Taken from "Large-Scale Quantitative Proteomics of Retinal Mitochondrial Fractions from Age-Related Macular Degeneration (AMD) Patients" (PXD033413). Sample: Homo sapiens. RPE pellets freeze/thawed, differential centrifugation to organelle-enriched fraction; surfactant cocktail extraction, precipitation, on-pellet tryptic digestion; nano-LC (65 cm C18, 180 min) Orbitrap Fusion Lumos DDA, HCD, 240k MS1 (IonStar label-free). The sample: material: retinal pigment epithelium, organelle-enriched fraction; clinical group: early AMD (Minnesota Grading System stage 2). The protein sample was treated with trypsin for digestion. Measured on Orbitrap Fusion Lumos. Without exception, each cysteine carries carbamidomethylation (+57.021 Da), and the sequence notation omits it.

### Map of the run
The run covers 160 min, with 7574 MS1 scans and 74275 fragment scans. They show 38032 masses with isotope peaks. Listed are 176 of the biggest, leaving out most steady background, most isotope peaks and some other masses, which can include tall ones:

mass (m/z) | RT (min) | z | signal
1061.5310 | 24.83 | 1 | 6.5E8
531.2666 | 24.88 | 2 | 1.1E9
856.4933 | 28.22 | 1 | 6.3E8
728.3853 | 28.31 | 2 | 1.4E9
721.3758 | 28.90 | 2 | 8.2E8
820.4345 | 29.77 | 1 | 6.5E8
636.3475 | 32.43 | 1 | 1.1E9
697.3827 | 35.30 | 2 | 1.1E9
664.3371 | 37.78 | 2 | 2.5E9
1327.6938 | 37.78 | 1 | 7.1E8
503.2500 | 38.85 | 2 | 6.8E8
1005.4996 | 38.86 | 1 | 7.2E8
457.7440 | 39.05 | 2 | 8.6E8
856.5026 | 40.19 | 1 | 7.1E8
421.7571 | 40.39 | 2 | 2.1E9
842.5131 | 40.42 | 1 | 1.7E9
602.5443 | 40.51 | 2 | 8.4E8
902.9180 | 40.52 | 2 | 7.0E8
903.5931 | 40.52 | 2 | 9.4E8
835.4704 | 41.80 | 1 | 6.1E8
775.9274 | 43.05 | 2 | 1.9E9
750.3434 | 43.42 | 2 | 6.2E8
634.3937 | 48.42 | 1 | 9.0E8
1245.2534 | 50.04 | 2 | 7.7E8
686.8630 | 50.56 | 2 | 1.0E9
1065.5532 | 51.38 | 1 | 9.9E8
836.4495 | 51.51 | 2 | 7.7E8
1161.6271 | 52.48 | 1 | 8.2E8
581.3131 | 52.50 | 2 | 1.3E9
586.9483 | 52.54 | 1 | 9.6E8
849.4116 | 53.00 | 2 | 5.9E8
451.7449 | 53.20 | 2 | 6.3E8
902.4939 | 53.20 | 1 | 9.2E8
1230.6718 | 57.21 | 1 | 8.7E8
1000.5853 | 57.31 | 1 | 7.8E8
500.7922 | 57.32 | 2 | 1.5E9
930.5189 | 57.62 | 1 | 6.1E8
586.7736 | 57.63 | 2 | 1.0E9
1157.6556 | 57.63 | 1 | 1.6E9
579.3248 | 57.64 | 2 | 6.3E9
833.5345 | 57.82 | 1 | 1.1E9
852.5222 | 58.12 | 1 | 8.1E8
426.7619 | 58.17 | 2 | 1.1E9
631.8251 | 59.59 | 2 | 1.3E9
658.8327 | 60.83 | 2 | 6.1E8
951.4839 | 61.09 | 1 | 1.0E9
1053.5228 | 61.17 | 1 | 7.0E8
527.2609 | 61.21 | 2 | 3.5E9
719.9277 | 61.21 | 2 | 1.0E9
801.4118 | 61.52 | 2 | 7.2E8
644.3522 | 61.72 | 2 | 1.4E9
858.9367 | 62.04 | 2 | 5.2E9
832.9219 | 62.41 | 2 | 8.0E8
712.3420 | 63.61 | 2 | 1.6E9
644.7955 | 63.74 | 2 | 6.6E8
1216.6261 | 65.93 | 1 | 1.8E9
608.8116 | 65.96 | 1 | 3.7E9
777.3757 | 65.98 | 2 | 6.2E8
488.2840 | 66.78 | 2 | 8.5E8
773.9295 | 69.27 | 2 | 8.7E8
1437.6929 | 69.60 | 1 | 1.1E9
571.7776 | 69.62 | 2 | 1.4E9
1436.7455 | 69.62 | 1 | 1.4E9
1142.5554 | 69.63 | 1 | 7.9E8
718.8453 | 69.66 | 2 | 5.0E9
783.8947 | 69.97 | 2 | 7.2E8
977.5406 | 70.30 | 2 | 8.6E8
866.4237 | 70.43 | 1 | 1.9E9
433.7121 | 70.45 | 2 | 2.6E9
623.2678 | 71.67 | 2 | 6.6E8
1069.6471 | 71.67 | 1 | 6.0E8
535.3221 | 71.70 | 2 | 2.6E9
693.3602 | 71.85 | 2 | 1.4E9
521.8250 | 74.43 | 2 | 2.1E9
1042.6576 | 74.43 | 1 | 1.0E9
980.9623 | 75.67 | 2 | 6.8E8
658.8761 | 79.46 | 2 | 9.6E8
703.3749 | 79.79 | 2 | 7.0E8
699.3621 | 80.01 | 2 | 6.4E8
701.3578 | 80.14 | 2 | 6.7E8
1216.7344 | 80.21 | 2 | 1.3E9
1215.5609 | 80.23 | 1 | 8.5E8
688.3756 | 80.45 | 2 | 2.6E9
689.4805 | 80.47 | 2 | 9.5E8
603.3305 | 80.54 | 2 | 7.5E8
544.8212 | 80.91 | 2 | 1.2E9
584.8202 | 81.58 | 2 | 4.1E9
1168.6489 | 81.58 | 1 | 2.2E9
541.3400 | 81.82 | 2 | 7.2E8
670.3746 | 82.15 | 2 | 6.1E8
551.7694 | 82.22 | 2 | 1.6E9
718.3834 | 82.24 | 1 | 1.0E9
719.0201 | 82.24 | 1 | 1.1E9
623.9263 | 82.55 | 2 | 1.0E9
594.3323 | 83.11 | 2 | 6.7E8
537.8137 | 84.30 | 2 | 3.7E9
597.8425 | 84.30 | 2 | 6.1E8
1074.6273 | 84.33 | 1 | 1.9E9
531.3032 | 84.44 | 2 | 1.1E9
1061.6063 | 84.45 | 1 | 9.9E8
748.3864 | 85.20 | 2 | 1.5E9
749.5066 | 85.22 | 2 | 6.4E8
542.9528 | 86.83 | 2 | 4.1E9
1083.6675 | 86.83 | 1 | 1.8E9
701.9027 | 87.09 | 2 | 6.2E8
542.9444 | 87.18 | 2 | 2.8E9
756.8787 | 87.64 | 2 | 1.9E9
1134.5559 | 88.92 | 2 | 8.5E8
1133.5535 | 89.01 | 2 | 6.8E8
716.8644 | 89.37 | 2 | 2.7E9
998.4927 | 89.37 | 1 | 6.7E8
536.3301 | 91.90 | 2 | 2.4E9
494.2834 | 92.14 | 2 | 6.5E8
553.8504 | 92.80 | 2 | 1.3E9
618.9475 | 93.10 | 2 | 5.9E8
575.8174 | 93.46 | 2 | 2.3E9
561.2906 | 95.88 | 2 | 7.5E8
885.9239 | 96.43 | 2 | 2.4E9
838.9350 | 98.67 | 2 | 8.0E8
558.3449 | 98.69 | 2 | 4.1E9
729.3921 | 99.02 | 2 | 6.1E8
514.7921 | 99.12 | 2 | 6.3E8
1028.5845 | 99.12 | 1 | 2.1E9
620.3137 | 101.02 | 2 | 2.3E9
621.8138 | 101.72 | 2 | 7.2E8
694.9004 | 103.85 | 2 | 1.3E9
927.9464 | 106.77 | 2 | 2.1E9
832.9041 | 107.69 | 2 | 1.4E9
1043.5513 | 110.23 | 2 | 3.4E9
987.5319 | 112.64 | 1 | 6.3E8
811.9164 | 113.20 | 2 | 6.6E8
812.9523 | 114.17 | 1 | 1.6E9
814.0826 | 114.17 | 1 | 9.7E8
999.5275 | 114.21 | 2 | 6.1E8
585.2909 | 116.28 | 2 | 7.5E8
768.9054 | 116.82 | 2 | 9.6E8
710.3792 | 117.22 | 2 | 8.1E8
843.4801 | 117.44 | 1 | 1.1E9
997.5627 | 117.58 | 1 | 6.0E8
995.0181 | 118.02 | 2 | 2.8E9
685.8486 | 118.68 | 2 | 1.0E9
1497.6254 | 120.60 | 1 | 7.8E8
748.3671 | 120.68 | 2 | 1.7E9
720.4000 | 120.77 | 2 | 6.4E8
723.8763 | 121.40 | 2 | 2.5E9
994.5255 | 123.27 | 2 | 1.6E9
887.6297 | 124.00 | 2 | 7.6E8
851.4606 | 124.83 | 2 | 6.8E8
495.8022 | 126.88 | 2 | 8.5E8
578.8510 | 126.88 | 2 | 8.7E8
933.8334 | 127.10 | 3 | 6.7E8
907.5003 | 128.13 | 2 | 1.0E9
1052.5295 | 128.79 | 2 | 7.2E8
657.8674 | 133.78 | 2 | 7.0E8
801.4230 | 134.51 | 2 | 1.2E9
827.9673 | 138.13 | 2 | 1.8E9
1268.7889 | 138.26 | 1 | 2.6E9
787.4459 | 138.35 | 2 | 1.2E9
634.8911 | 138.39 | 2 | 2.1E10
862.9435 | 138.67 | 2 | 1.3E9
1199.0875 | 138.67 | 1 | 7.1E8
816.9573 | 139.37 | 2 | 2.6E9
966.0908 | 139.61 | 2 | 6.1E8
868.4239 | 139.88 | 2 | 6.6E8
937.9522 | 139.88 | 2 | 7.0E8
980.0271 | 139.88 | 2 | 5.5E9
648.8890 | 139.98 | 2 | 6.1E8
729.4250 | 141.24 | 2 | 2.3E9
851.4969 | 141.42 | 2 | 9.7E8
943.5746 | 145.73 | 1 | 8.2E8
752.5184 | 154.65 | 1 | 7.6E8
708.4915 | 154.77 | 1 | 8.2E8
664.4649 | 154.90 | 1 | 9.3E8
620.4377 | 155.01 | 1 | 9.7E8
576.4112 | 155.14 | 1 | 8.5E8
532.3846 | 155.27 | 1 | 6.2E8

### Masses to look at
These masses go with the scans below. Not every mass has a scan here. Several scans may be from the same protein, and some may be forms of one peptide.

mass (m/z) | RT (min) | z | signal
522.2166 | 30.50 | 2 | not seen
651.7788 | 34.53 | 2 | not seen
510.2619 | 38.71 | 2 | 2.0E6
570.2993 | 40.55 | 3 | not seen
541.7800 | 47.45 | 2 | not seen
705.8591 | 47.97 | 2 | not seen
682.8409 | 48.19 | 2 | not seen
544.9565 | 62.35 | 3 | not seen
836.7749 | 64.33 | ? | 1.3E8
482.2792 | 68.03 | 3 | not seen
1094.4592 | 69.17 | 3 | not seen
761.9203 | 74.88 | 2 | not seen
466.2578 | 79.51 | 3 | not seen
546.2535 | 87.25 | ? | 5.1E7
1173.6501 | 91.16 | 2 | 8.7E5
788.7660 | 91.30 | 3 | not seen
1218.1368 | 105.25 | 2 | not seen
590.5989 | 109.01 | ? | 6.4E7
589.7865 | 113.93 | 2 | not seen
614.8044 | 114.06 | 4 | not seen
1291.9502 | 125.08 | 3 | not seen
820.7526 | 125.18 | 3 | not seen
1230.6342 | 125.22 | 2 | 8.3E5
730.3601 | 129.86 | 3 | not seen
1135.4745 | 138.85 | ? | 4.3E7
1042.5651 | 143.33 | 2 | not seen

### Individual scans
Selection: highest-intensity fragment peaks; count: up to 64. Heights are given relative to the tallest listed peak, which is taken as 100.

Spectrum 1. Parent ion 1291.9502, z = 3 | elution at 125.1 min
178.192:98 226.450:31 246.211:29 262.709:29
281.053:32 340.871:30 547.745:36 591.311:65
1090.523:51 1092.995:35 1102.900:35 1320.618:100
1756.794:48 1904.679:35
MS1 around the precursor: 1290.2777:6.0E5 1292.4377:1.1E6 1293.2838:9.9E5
What each peak is: [(1090.523, "y10"), (1320.618, "y12"), (1756.794, "y15"), (591.311, "b5")]
Candidates, best first:
1. GKEYIPADTVLLSSSEPQAMCYIETSNLDGETNLK - 60%
2. none of these - 40%
Protein: a variant or close relative of Phospholipid-transporting ATPase IA (ATP8A1, Q9Y2Q0), if the peptide is right

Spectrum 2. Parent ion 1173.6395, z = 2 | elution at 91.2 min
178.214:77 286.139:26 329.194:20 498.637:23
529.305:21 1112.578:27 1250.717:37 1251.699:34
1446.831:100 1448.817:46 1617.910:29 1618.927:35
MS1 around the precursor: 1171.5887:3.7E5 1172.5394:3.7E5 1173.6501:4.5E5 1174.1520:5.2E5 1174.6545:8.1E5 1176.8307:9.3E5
What each peak is: [(329.194, "y3"), (529.305, "y5"), (1250.717, "y12"), (1446.831, "y14"), (1617.910, "y16"), (286.139, "b3")]
Candidates, best first:
1. ADVLTTGAGNPVGD[-18.0106]KLNVITVGPR - 35%
2. none of these - 65%
Protein: Catalase (CAT, P04040), if the peptide is right

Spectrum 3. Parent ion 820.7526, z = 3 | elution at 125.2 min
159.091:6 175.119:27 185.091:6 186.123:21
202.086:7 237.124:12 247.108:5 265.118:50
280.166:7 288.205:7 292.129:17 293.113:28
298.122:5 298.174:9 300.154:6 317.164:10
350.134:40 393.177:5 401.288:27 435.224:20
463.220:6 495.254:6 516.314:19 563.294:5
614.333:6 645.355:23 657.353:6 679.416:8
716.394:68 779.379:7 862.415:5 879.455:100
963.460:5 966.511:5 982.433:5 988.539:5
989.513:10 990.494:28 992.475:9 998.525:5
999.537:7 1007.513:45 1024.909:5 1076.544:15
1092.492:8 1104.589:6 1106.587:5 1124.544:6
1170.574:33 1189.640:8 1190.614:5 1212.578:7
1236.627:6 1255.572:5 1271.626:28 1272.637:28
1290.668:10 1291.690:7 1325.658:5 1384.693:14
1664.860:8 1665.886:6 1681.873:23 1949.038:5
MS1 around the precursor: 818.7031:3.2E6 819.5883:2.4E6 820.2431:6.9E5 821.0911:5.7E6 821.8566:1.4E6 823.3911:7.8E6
What each peak is: [(175.119, "y1"), (288.205, "y2"), (401.288, "y3"), (516.314, "y4"), (645.355, "y5"), (716.394, "y6"), (879.455, "y7"), (1007.513, "y8"), (1170.574, "y9"), (1271.626, "y10"), (1384.693, "y11"), (1681.873, "y14"), (293.113, "b2"), (350.134, "b3"), (463.220, "b4"), (779.379, "b7"), (963.460, "b9"), (1076.544, "b10"), (1189.640, "b11"), (1290.668, "b12"), (989.513, "y8-H2O"), (990.494, "y8-NH3"), (495.254, "y8-H2O²⁺"), (1664.860, "y14-NH3"), (265.118, "a2"), (435.224, "a4"), (185.091, "internal-PS"), (186.123, "internal-GK"), (280.166, "internal-PSI-H2O"), (292.129, "internal-YQ"), (298.174, "internal-PSI"), (300.154, "internal-EGL"), (317.164, "internal-MGK"), (393.177, "internal-TYQ"), (1272.637, "y10 isotope")]
Candidates, best first:
1. YEGLMGKPSILTYQYAEDLIR - 99%
Protein: Haloacid dehalogenase-like hydrolase domain-containing 5 (HDHD5, Q9BXW7)

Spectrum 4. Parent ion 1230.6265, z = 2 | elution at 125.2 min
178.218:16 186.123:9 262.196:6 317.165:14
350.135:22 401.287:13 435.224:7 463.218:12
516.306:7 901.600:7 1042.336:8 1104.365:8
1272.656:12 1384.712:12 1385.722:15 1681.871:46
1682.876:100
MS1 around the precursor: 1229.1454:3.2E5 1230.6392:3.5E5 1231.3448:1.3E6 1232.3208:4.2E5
Same neutral mass as scan 3, in a different charge state and at about the same time. Recurring here: scan 3's b3, b4, y3, y4, y11 and y14.
What each peak is: [(401.287, "y3"), (516.306, "y4"), (1384.712, "y11"), (1681.871, "y14"), (350.135, "b3"), (463.218, "b4"), (1272.656, "b12-H2O"), (435.224, "a4"), (317.165, "internal-MGK"), (1385.722, "y11 isotope")]
Candidates, best first:
1. YEGLMGKPSILTYQYAEDLIR - 90%
Protein: Haloacid dehalogenase-like hydrolase domain-containing 5 (HDHD5, Q9BXW7)

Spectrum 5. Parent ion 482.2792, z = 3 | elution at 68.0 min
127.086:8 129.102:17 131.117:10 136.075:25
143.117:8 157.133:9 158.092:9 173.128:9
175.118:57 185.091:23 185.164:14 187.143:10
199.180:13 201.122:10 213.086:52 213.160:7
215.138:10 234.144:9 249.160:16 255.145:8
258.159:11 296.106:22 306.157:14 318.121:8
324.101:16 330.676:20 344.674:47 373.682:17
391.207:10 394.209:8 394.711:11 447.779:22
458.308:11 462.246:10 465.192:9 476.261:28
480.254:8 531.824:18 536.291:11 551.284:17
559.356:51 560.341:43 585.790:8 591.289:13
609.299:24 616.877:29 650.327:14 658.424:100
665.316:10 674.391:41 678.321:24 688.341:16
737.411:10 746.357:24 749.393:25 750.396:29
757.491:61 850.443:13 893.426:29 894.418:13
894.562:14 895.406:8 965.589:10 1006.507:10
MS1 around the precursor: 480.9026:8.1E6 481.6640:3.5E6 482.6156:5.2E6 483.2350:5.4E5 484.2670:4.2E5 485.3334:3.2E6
What each peak is: [(175.118, "y1"), (458.308, "y4"), (559.356, "y5"), (658.424, "y6"), (757.491, "y7"), (447.779, "y8²⁺"), (965.589, "y9"), (531.824, "y10²⁺"), (560.341, "y11²⁺"), (616.877, "y12²⁺"), (674.391, "y13²⁺"), (213.086, "b2"), (551.284, "b6"), (688.341, "b7"), (344.674, "b7²⁺"), (394.209, "b8²⁺"), (158.092, "y1-NH3"), (185.091, "a2"), (173.128, "internal-VT-CO"), (185.164, "internal-VI-CO"), (201.122, "internal-VT"), (213.160, "internal-VI"), (306.157, "internal-PAH")]
Candidates, best first:
1. PDLGPAHVVTVIAR - 99%
Protein: Transmembrane protein 43 (TMEM43, Q9BTV4)

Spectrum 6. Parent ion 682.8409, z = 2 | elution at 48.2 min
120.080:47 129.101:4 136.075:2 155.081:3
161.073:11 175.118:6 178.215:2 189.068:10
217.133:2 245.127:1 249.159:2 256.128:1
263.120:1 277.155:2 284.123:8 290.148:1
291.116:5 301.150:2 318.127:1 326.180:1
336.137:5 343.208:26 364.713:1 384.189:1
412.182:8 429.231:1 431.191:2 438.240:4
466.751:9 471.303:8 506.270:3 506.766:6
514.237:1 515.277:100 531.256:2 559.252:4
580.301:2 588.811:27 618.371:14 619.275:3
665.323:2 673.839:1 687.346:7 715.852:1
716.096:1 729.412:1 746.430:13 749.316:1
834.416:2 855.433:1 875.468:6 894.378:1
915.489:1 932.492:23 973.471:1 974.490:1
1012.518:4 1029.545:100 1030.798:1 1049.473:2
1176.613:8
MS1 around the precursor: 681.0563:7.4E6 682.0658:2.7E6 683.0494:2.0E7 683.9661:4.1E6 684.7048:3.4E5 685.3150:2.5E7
What each peak is: [(175.118, "y1"), (343.208, "y3"), (471.303, "y4"), (618.371, "y5"), (746.430, "y6"), (875.468, "y7"), (438.240, "y7²⁺"), (932.492, "y8"), (466.751, "y8²⁺"), (1029.545, "y9"), (515.277, "y9²⁺"), (1176.613, "y10"), (588.811, "y10²⁺"), (189.068, "b2"), (336.137, "b3"), (894.378, "b8"), (326.180, "y3-NH3"), (429.231, "y7-H2O²⁺"), (1012.518, "y9-NH3"), (506.270, "y9-H2O²⁺"), (506.766, "y9-NH3²⁺"), (580.301, "y10-NH3²⁺"), (318.127, "b3-H2O"), (161.073, "a2"), (673.839, "parent-H2O²⁺"), (155.081, "internal-PG"), (217.133, "internal-FP-CO"), (245.127, "internal-FP"), (284.123, "internal-PGE"), (412.182, "internal-PGEQ"), (431.191, "internal-FPGE"), (559.252, "internal-PGEQF"), (687.346, "internal-PGEQFK"), (120.080, "imm. F")]
Candidates, best first:
1. GMFPGEQFKPAR - 99%
Protein: 1-acyl-sn-glycerol-3-phosphate acyltransferase gamma (AGPAT3, Q9NRZ7)

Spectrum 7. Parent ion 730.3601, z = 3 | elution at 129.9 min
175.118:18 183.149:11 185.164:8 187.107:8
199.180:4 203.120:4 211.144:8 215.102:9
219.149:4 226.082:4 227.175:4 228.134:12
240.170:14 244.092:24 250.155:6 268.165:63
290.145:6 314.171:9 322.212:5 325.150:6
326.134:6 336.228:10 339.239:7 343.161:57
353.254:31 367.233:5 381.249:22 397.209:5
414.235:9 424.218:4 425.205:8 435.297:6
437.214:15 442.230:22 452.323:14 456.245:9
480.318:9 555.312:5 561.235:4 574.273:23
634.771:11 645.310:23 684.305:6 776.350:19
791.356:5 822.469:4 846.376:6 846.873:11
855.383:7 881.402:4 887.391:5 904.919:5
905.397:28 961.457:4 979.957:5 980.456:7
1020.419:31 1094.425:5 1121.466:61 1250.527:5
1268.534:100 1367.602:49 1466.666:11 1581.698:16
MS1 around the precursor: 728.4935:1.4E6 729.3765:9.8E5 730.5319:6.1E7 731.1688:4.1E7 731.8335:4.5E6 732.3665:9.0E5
What each peak is: [(175.118, "y1"), (290.145, "y2"), (437.214, "y3"), (574.273, "y4"), (645.310, "y5"), (776.350, "y6"), (905.397, "y7"), (1020.419, "y8"), (1121.466, "y9"), (561.235, "y9²⁺"), (1268.534, "y10"), (634.771, "y10²⁺"), (1367.602, "y11"), (684.305, "y11²⁺"), (1466.666, "y12"), (1581.698, "y13"), (791.356, "y13²⁺"), (855.383, "y14²⁺"), (904.919, "y15²⁺"), (961.457, "y16²⁺"), (268.165, "b3"), (381.249, "b4"), (480.318, "b5"), (822.469, "b8"), (1250.527, "y10-H2O"), (846.376, "y14-H2O²⁺"), (846.873, "y14-NH3²⁺"), (250.155, "b3-H2O"), (240.170, "a3"), (353.254, "a4"), (452.323, "a5"), (183.149, "internal-PL-CO"), (187.107, "internal-DV-CO"), (199.180, "internal-LL-CO"), (211.144, "internal-PL"), (215.102, "internal-DV"), (227.175, "internal-LL"), (228.134, "internal-VQ"), (244.092, "internal-QD"), (314.171, "internal-DVV"), (343.161, "internal-VQD"), (442.230, "internal-VQDV"), (456.245, "internal-LVQD")]
Candidates, best first:
1. GPLLVQDVVFTDEMAHFDR - 99%
Protein: Catalase (CAT, P04040)

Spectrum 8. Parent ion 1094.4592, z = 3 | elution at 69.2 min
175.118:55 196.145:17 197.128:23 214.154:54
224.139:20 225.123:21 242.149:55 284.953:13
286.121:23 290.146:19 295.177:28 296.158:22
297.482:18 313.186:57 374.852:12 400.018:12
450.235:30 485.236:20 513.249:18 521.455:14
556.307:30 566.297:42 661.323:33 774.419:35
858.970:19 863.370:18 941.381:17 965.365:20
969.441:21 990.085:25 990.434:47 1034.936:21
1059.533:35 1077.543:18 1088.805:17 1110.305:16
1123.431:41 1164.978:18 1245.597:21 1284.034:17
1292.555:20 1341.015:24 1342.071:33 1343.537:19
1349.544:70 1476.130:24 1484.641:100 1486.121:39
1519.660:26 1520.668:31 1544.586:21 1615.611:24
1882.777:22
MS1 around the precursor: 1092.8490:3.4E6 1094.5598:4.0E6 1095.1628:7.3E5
What each peak is: [(175.118, "y1"), (965.365, "y7"), (1123.431, "y9"), (1343.537, "y11"), (1544.586, "y13"), (1615.611, "y14"), (1349.544, "y24²⁺"), (242.149, "b3"), (485.236, "b6"), (1341.015, "y24-NH3²⁺"), (224.139, "b3-H2O"), (566.297, "b7-H2O"), (214.154, "a3"), (1088.805, "parent-NH3³⁺")]
Candidates, best first:
1. AGLGEGVPPGNYGNYGYANSGYSACEEENER - 90%
Protein: BET1 homolog (BET1, O15155)

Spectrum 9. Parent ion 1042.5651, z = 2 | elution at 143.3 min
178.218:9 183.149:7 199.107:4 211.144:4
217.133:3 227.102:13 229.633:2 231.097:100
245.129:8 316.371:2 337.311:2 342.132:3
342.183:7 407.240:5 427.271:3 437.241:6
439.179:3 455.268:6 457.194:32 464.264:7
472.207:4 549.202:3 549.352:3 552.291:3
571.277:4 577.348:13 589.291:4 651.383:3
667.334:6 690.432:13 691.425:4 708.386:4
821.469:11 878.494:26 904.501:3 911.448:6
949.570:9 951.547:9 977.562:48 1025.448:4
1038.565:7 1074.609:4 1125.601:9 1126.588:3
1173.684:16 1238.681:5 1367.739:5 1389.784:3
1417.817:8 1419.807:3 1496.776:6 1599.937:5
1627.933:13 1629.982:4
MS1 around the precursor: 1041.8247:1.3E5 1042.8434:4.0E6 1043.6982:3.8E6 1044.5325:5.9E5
What each peak is: [(231.097, "y2"), (457.194, "y4"), (667.334, "y6"), (911.448, "y8"), (407.240, "b4"), (464.264, "b5"), (577.348, "b6"), (690.432, "b7"), (821.469, "b8"), (878.494, "b9"), (977.562, "b10"), (1074.609, "b11"), (1173.684, "b12"), (1417.817, "b14"), (1627.933, "b16"), (342.132, "y3-H2O"), (439.179, "y4-H2O"), (549.352, "a6"), (949.570, "a10"), (183.149, "internal-PI-CO"), (199.107, "internal-PE-CO"), (211.144, "internal-PI"), (217.133, "internal-PF-CO"), (227.102, "internal-PE"), (245.129, "internal-PF"), (342.183, "internal-PFP"), (437.241, "internal-PIPE"), (455.268, "internal-PFPI")]
Candidates, best first:
1. AVVHGILMGVPVPFPIPEPD - 99%
Protein: NPC intracellular cholesterol transporter 2 (NPC2, P61916)

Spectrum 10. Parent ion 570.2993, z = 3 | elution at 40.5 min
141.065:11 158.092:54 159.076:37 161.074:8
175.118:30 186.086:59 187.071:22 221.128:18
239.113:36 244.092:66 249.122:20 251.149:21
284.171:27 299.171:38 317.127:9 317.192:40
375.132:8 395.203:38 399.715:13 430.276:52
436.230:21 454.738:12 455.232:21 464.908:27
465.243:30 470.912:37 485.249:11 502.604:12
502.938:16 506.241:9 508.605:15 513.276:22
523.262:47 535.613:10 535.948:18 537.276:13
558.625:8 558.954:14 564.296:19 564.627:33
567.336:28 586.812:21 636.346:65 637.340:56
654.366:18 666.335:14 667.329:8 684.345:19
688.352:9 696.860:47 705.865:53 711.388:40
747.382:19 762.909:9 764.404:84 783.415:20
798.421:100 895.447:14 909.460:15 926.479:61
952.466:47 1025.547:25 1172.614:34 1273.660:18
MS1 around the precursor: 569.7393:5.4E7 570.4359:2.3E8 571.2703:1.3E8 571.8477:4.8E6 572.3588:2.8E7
What each peak is: [(175.118, "y1"), (317.192, "y3"), (430.276, "y4"), (567.336, "y5"), (284.171, "y5²⁺"), (654.366, "y6"), (711.388, "y7"), (798.421, "y8"), (399.715, "y8²⁺"), (926.479, "y9"), (1025.547, "y10"), (513.276, "y10²⁺"), (1172.614, "y11"), (586.812, "y11²⁺"), (1273.660, "y12"), (637.340, "y12²⁺"), (705.865, "y13²⁺"), (470.912, "y13³⁺"), (508.605, "y14³⁺"), (186.086, "b2"), (299.171, "b3"), (436.230, "b4"), (537.276, "b5"), (684.345, "b6"), (783.415, "b7"), (696.860, "b13²⁺"), (909.460, "y9-NH3"), (454.738, "y9-H2O²⁺"), (455.232, "y9-NH3²⁺"), (666.335, "b6-H2O"), (158.092, "a2"), (564.296, "parent-H2O³⁺"), (564.627, "parent-NH3³⁺"), (221.128, "internal-TF-CO"), (239.113, "internal-HT"), (249.122, "internal-TF"), (251.149, "internal-IH"), (485.249, "internal-HTFV")]
Candidates, best first:
1. NAIHTFVQSGSHLAAR - 99%
Protein: Catalase (CAT, P04040)
Probable co-eluting peptide: DAGMQLQGYR (2+), giving b2 187.071, b3 244.092, b4 375.132, y3 395.203, y4 523.262, y5 636.346, y6 764.404, y7 895.447, y8 952.466

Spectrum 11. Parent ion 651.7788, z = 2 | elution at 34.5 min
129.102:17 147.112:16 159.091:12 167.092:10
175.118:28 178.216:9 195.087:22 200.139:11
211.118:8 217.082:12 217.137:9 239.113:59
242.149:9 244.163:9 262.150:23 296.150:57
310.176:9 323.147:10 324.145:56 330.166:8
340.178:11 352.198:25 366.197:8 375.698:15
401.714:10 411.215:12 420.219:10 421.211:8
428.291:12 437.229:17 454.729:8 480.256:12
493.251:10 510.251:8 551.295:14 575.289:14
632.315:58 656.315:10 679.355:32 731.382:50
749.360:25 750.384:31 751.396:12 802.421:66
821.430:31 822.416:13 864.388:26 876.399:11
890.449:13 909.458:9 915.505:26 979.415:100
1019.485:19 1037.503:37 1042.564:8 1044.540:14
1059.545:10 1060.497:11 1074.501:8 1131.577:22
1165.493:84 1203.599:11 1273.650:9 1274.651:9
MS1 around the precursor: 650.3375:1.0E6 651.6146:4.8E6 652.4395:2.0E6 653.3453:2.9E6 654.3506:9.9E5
What each peak is: [(175.118, "y1"), (262.150, "y2"), (749.360, "y6"), (864.388, "y7"), (979.415, "y8"), (1165.493, "y9"), (324.145, "b2"), (296.150, "a2"), (159.091, "imm. W")]
Candidates, best first:
1. HWDDVVCESR - 99%
Protein: Laminin subunit beta-2 (LAMB2, P55268)

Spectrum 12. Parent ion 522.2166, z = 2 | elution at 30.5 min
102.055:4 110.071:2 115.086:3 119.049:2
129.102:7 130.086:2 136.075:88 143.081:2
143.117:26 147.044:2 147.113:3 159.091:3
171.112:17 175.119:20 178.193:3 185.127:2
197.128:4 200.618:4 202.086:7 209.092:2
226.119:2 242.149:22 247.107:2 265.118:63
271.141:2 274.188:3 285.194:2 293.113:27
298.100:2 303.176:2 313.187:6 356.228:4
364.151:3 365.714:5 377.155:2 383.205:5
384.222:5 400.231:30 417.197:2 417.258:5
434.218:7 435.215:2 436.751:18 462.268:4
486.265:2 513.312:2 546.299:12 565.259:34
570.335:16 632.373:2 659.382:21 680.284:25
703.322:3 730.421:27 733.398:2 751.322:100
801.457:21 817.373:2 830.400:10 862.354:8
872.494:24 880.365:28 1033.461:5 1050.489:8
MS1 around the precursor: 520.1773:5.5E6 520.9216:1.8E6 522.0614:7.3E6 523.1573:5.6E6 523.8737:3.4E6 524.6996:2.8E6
What each peak is: [(175.119, "y1"), (274.188, "y2"), (434.218, "y3"), (565.259, "y4"), (680.284, "y5"), (751.322, "y6"), (880.365, "y7"), (293.113, "b2"), (364.151, "b3"), (862.354, "y7-H2O"), (265.118, "a2"), (102.055, "imm. E"), (136.075, "imm. Y")]
Candidates, best first:
1. YEADMCVR - 99%
Protein: 1-acyl-sn-glycerol-3-phosphate acyltransferase gamma (AGPAT3, Q9NRZ7)

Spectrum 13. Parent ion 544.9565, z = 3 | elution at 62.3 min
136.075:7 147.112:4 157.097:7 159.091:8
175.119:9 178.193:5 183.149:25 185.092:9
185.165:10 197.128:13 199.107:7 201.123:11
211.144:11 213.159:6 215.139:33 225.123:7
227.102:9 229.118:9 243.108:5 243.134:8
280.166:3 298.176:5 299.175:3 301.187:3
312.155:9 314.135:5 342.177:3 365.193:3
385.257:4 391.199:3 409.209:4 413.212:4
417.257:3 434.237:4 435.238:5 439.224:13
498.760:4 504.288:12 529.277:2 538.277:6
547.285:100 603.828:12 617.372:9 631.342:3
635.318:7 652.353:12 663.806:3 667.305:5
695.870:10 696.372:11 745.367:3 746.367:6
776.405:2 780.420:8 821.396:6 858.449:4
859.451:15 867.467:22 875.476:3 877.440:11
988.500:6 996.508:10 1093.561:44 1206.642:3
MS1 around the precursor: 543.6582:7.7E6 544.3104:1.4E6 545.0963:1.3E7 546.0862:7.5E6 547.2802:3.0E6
What each peak is: [(175.119, "y1"), (417.257, "y3"), (504.288, "y4"), (617.372, "y5"), (867.467, "y7"), (434.237, "y7²⁺"), (996.508, "y8"), (498.760, "y8²⁺"), (1093.561, "y9"), (547.285, "y9²⁺"), (1206.642, "y10"), (603.828, "y10²⁺"), (652.353, "y11²⁺"), (435.238, "y11³⁺"), (695.870, "y12²⁺"), (243.134, "b2"), (538.277, "y9-H2O²⁺"), (225.123, "b2-H2O"), (312.155, "b3-H2O"), (409.209, "b4-H2O"), (215.139, "a2"), (157.097, "internal-SP-CO"), (183.149, "internal-PL-CO"), (185.092, "internal-SP"), (199.107, "internal-PE-CO"), (201.123, "internal-LS"), (211.144, "internal-PL"), (227.102, "internal-PE"), (280.166, "internal-LSP-H2O"), (298.176, "internal-LSP"), (314.135, "internal-PES"), (136.075, "imm. Y"), (696.372, "y12²⁺ isotope")]
Candidates, best first:
1. ELSPLPESYLSNKR - 99%
Protein: Acyl-coenzyme A diphosphatase FITM2 (FITM2, Q8N6M3)

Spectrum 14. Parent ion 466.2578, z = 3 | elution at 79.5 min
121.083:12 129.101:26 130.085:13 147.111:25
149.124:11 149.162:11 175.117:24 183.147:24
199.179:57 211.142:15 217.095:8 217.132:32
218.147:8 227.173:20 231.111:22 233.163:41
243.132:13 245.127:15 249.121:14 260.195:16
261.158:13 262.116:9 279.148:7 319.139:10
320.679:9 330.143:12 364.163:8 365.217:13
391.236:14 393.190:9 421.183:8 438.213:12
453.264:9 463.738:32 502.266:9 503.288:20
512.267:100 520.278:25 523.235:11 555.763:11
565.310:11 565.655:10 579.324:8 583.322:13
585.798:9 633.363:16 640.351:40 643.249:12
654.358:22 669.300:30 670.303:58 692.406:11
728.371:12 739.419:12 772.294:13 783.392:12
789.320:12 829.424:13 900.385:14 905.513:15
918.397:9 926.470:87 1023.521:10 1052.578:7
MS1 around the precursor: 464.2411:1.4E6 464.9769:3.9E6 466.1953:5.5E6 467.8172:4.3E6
What each peak is: [(175.117, "y1"), (565.310, "y4"), (728.371, "y5"), (829.424, "y6"), (926.470, "y7"), (463.738, "y7²⁺"), (1023.521, "y8"), (512.267, "y8²⁺"), (585.798, "y9²⁺"), (227.173, "b2"), (199.179, "a2")]
Candidates, best first:
1. LLFPPTYKFDR - 99%
Protein: Inositol polyphosphate 5-phosphatase K (INPP5K, Q9BT40)

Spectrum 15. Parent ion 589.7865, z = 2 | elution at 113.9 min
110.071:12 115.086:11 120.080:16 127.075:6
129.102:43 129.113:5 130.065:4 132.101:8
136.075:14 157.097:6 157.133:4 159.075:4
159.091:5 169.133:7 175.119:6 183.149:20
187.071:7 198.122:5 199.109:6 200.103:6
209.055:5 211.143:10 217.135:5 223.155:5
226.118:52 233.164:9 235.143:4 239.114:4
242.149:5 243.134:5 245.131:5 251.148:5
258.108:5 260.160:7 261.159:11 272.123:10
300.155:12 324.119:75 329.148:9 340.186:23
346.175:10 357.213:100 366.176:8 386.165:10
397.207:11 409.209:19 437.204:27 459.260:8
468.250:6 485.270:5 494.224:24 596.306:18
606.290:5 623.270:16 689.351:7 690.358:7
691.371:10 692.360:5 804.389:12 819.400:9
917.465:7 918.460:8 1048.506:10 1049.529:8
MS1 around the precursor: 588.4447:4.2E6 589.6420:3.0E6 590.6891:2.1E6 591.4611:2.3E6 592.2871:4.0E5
What each peak is: [(132.101, "y1"), (260.160, "y2"), (357.213, "y3"), (485.270, "y4"), (1049.529, "y10"), (324.119, "b3"), (437.204, "b4"), (494.224, "b5"), (623.270, "b6"), (242.149, "y2-H2O"), (243.134, "y2-NH3"), (340.186, "y3-NH3"), (468.250, "y4-NH3"), (209.055, "b2-H2O"), (409.209, "a4"), (258.108, "internal-GEA"), (300.155, "internal-LGE"), (329.148, "internal-EAQ"), (386.165, "internal-GEAQ"), (397.207, "internal-PLGE"), (596.306, "internal-PLGEAQ")]
Candidates, best first:
1. ED[-18.0106]PLGEAQPQI - 70%
2. E[-18.0106]DPLGEAQPQI - 10%
3. EDPLGE[-18.0106]AQPQI - 5%
4. none of these - 15%
Protein: Inositol polyphosphate 5-phosphatase K (INPP5K, Q9BT40)

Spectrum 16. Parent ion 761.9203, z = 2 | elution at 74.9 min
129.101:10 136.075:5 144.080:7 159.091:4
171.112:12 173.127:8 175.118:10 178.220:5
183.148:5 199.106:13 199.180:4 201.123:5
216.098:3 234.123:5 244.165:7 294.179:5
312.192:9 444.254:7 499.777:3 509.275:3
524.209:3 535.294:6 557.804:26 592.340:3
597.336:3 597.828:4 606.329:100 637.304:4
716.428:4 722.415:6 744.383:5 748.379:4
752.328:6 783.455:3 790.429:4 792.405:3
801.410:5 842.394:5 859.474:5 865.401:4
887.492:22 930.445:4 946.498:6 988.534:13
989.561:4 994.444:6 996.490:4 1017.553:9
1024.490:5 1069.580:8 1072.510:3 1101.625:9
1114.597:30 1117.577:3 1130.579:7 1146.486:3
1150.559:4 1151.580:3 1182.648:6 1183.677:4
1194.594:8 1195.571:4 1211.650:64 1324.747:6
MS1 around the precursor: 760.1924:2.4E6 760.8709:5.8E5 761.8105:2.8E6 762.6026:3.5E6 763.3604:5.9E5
What each peak is: [(175.118, "y1"), (722.415, "y6"), (859.474, "y7"), (946.498, "y8"), (1017.553, "y9"), (509.275, "y9²⁺"), (1114.597, "y10"), (557.804, "y10²⁺"), (1211.650, "y11"), (606.329, "y11²⁺"), (1324.747, "y12"), (199.106, "b2"), (312.192, "b3"), (801.410, "b8"), (294.179, "b3-H2O"), (1130.579, "b11-H2O"), (171.112, "a2"), (173.127, "internal-SL-CO"), (201.123, "internal-SL"), (637.304, "internal-PPASHF")]
Candidates, best first:
1. TPIPPASHFSLSLR - 99%
Protein: Inositol polyphosphate 5-phosphatase K (INPP5K, Q9BT40)

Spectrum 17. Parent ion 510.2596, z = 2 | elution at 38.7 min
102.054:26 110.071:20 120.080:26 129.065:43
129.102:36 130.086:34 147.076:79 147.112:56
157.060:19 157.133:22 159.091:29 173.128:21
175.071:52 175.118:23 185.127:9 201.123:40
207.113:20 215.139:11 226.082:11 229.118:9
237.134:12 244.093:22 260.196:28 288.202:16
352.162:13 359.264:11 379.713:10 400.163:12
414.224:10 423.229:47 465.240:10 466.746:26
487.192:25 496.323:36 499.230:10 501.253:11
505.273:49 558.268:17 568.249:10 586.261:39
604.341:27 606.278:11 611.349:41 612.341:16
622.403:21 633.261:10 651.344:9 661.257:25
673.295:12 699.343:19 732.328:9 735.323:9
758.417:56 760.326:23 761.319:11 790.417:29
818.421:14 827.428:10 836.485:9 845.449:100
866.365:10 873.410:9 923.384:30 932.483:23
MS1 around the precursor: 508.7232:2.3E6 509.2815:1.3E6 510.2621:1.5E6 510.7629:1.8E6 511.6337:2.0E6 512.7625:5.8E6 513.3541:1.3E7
What each peak is: [(147.112, "y1"), (260.196, "y2"), (359.264, "y3"), (496.323, "y4"), (611.349, "y5"), (758.417, "y6"), (379.713, "y6²⁺"), (845.449, "y7"), (423.229, "y7²⁺"), (932.483, "y8"), (466.746, "y8²⁺"), (175.071, "b2"), (661.257, "b6"), (760.326, "b7"), (873.410, "b8"), (129.102, "y1-H2O"), (130.086, "y1-NH3"), (414.224, "y7-H2O²⁺"), (157.060, "b2-H2O"), (244.093, "b3-H2O"), (147.076, "a2"), (633.261, "a6"), (732.328, "a7"), (501.253, "parent-H2O²⁺"), (237.134, "internal-HV"), (352.162, "internal-DHV"), (400.163, "internal-FDH"), (487.192, "internal-SFDH"), (499.230, "internal-FDHV"), (110.071, "imm. H"), (120.080, "imm. F")]
Candidates, best first:
1. SSSFDHVIK - 99%
Protein: Mitochondrial carrier homolog 2 (MTCH2, Q9Y6C9)

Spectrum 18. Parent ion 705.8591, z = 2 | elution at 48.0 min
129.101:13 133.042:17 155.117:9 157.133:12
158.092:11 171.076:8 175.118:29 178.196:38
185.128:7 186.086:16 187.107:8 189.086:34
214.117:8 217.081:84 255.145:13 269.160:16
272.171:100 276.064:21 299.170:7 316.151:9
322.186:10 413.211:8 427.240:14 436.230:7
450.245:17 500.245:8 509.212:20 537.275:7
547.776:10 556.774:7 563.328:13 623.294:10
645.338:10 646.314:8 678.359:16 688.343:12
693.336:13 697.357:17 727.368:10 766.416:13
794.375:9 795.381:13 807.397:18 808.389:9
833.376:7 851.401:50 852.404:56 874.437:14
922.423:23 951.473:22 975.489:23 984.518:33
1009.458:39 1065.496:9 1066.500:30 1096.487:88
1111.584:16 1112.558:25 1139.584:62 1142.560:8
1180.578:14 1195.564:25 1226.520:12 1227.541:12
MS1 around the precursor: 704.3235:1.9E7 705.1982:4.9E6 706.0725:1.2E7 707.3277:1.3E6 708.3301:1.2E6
Relative to scan 10, this peptide measures about 298.17 Da lighter. Recurring here: scan 10's b2, b3, b4 and b5. Moved by the same mass: scan 10's y5 to 269.160 (y2 here), y7 to 413.211 (y4 here), y8 to 500.245 (y5 here), y10 to 727.368 (y7 here), y11 to 874.437 (y8 here).
What each peak is: [(269.160, "y2"), (413.211, "y4"), (500.245, "y5"), (727.368, "y7"), (874.437, "y8"), (975.489, "y9"), (556.774, "y10²⁺"), (186.086, "b2"), (299.170, "b3"), (436.230, "b4"), (537.275, "b5"), (1142.560, "b11"), (547.776, "y10-H2O²⁺"), (158.092, "a2")]
Candidates, best first:
1. NAIHTFVQSGSHL - 90%
Protein: Catalase (CAT, P04040)

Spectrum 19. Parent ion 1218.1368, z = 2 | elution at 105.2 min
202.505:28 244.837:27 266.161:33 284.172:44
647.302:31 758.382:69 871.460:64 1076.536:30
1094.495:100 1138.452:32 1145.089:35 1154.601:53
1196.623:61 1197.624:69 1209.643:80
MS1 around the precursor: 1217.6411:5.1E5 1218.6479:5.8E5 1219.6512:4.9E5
What each peak is: [(284.172, "y2"), (758.382, "b6"), (871.460, "b7"), (1196.623, "b10"), (1145.089, "b19²⁺"), (266.161, "y2-H2O"), (1209.643, "parent-NH3²⁺"), (1197.624, "b10 isotope")]
Candidates, best first:
1. RFPLEDIPLDEKEAAQWLHK - 90%
Protein: 1-acyl-sn-glycerol-3-phosphate acyltransferase gamma (AGPAT3, Q9NRZ7)

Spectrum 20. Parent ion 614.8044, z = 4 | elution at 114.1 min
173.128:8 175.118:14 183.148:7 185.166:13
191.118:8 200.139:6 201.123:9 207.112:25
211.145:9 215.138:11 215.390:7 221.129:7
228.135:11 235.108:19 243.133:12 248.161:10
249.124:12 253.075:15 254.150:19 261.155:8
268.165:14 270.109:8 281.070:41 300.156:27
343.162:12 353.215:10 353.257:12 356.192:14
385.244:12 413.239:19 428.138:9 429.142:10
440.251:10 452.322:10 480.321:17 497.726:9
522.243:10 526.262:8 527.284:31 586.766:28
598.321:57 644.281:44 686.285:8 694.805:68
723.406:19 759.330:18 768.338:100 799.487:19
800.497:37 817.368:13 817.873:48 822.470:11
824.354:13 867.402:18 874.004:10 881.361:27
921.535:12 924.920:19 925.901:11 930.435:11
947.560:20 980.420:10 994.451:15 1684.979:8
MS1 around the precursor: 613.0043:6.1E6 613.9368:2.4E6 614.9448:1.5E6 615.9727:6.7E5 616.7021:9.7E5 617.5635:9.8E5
Relative to scan 7, this peptide measures about 267.13 Da heavier. Shared peaks include scan 7's b3, b5, b8 and y1. Shifted by that mass, divided by the ion's charge: scan 7's y9²⁺ to 694.805 (y11²⁺ here), y10²⁺ to 768.338 (y12²⁺ here), y11²⁺ to 817.873 (y13²⁺ here), y13²⁺ to 924.920 (y15²⁺ here).
What each peak is: [(175.118, "y1"), (522.243, "y8²⁺"), (586.766, "y9²⁺"), (644.281, "y10²⁺"), (694.805, "y11²⁺"), (768.338, "y12²⁺"), (817.873, "y13²⁺"), (867.402, "y14²⁺"), (924.920, "y15²⁺"), (268.165, "b3"), (480.321, "b5"), (723.406, "b7"), (822.470, "b8"), (921.535, "b9"), (686.285, "y11-NH3²⁺"), (759.330, "y12-H2O²⁺"), (452.322, "a5"), (343.162, "internal-VQD")]
Candidates, best first:
1. GPLLVQDVVFTDEMAHFD[-18.0106]RER - 70%
2. GPLLVQDVVFTDEMAHFDRE[-18.0106]R - 10%
3. none of these - 20%
Protein: Catalase (CAT, P04040), if the peptide is right

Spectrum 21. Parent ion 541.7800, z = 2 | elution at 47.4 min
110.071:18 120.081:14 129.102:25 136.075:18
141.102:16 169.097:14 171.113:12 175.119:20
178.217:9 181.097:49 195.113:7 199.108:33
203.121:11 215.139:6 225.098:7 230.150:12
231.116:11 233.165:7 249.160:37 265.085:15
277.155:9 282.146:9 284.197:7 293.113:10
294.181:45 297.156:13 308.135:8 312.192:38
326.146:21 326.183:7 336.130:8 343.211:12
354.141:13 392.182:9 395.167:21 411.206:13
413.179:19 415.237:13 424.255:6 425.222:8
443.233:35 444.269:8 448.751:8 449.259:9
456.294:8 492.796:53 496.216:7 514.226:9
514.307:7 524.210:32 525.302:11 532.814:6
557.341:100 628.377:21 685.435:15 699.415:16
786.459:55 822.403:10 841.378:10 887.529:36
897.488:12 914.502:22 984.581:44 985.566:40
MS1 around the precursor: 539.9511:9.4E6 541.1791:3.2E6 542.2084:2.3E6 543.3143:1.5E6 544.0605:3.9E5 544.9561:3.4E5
What each peak is: no assignments
Candidates, best first: unknown

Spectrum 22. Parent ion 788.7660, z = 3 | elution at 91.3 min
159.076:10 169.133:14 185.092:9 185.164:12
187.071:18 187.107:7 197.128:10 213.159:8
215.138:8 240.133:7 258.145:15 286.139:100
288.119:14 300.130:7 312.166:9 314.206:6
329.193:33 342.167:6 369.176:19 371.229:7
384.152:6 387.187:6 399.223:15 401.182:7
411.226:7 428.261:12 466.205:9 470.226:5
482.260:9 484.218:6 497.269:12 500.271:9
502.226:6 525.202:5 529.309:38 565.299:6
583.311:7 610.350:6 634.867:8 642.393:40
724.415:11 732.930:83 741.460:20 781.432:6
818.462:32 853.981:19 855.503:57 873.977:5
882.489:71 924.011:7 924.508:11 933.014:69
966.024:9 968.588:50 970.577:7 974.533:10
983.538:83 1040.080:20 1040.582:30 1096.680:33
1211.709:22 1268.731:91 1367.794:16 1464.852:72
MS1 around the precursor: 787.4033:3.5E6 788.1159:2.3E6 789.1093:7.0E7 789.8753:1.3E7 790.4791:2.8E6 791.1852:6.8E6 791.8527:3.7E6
What each peak is: [(329.193, "y3"), (428.261, "y4"), (529.309, "y5"), (642.393, "y6"), (741.460, "y7"), (855.503, "y8"), (968.588, "y9"), (1096.680, "y10"), (1211.709, "y11"), (1268.731, "y12"), (634.867, "y12²⁺"), (1367.794, "y13"), (1464.852, "y14"), (732.930, "y14²⁺"), (818.462, "y16²⁺"), (853.981, "y17²⁺"), (882.489, "y18²⁺"), (933.014, "y19²⁺"), (983.538, "y20²⁺"), (1040.080, "y21²⁺"), (187.071, "b2"), (286.139, "b3"), (399.223, "b4"), (500.271, "b5"), (312.166, "y3-NH3"), (724.415, "y14-NH3²⁺"), (781.432, "y15-NH3²⁺"), (873.977, "y18-NH3²⁺"), (924.011, "y19-H2O²⁺"), (924.508, "y19-NH3²⁺"), (974.533, "y20-H2O²⁺"), (482.260, "b5-H2O"), (583.311, "b6-H2O"), (159.076, "a2"), (258.145, "a3"), (371.229, "a4"), (169.133, "internal-PV-CO"), (185.164, "internal-VL-CO"), (197.128, "internal-PV"), (213.159, "internal-VL"), (215.138, "internal-LT"), (300.130, "internal-GAGN"), (314.206, "internal-VLT"), (369.176, "internal-PVGD"), (497.269, "internal-PVGDK"), (1040.582, "y21²⁺ isotope")]
Candidates, best first:
1. ADVLTTGAGNPVGDKLNVITVGPR - 99%
Protein: Catalase (CAT, P04040)

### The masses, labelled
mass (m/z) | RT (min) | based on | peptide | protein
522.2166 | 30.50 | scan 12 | YEADMCVR | AGPAT3
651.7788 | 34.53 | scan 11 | HWDDVVCESR | LAMB2
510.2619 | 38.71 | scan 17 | SSSFDHVIK | MTCH2
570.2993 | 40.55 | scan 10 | NAIHTFVQSGSHLAAR | CAT
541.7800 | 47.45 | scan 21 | not assigned | -
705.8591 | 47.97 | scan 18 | NAIHTFVQSGSHL | CAT
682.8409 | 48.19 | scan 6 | GMFPGEQFKPAR | AGPAT3
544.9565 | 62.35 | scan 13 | ELSPLPESYLSNKR | FITM2
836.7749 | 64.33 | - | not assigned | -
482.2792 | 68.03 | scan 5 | PDLGPAHVVTVIAR | TMEM43
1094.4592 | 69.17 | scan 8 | AGLGEGVPPGNYGNYGYANSGYSACEEENER | BET1
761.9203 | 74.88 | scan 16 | TPIPPASHFSLSLR | INPP5K
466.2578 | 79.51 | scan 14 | LLFPPTYKFDR | INPP5K
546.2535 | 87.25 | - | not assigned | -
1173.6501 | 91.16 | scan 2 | ADVLTTGAGNPVGD[-18.0106]KLNVITVGPR (only a guess) | CAT, if the peptide is right
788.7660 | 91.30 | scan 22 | ADVLTTGAGNPVGDKLNVITVGPR | CAT
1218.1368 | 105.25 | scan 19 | RFPLEDIPLDEKEAAQWLHK | AGPAT3
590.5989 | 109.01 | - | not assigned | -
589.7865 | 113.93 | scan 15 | ED[-18.0106]PLGEAQPQI (site uncertain) | INPP5K
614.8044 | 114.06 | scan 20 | GPLLVQDVVFTDEMAHFD[-18.0106]RER (uncertain) | CAT, if the peptide is right
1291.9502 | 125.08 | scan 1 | GKEYIPADTVLLSSSEPQAMCYIETSNLDGETNLK (uncertain) | a variant or close relative of ATP8A1, if the peptide is right
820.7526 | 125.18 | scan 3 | YEGLMGKPSILTYQYAEDLIR | HDHD5
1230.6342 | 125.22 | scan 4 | YEGLMGKPSILTYQYAEDLIR | HDHD5
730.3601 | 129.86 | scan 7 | GPLLVQDVVFTDEMAHFDR | CAT
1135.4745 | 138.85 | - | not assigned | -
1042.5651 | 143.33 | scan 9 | AVVHGILMGVPVPFPIPEPD | NPC2

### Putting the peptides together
- Scans 6, 12 and 19: 3 peptides of 1-acyl-sn-glycerol-3-phosphate acyltransferase gamma (AGPAT3, Q9NRZ7). These scans cover residues 249-276 and 292-303 of its 376 residues.
- Scans 7, 10, 18 and 22: 4 peptides of Catalase (CAT, P04040). These scans cover residues 24-66 and 507-522 of its 527 residues. Scans 2 and 20 may belong here too.
- Scans 14, 15 and 16: 3 peptides of Inositol polyphosphate 5-phosphatase K (INPP5K, Q9BT40). These scans cover residues 241-251, 285-298 and 438-448 of its 448 residues.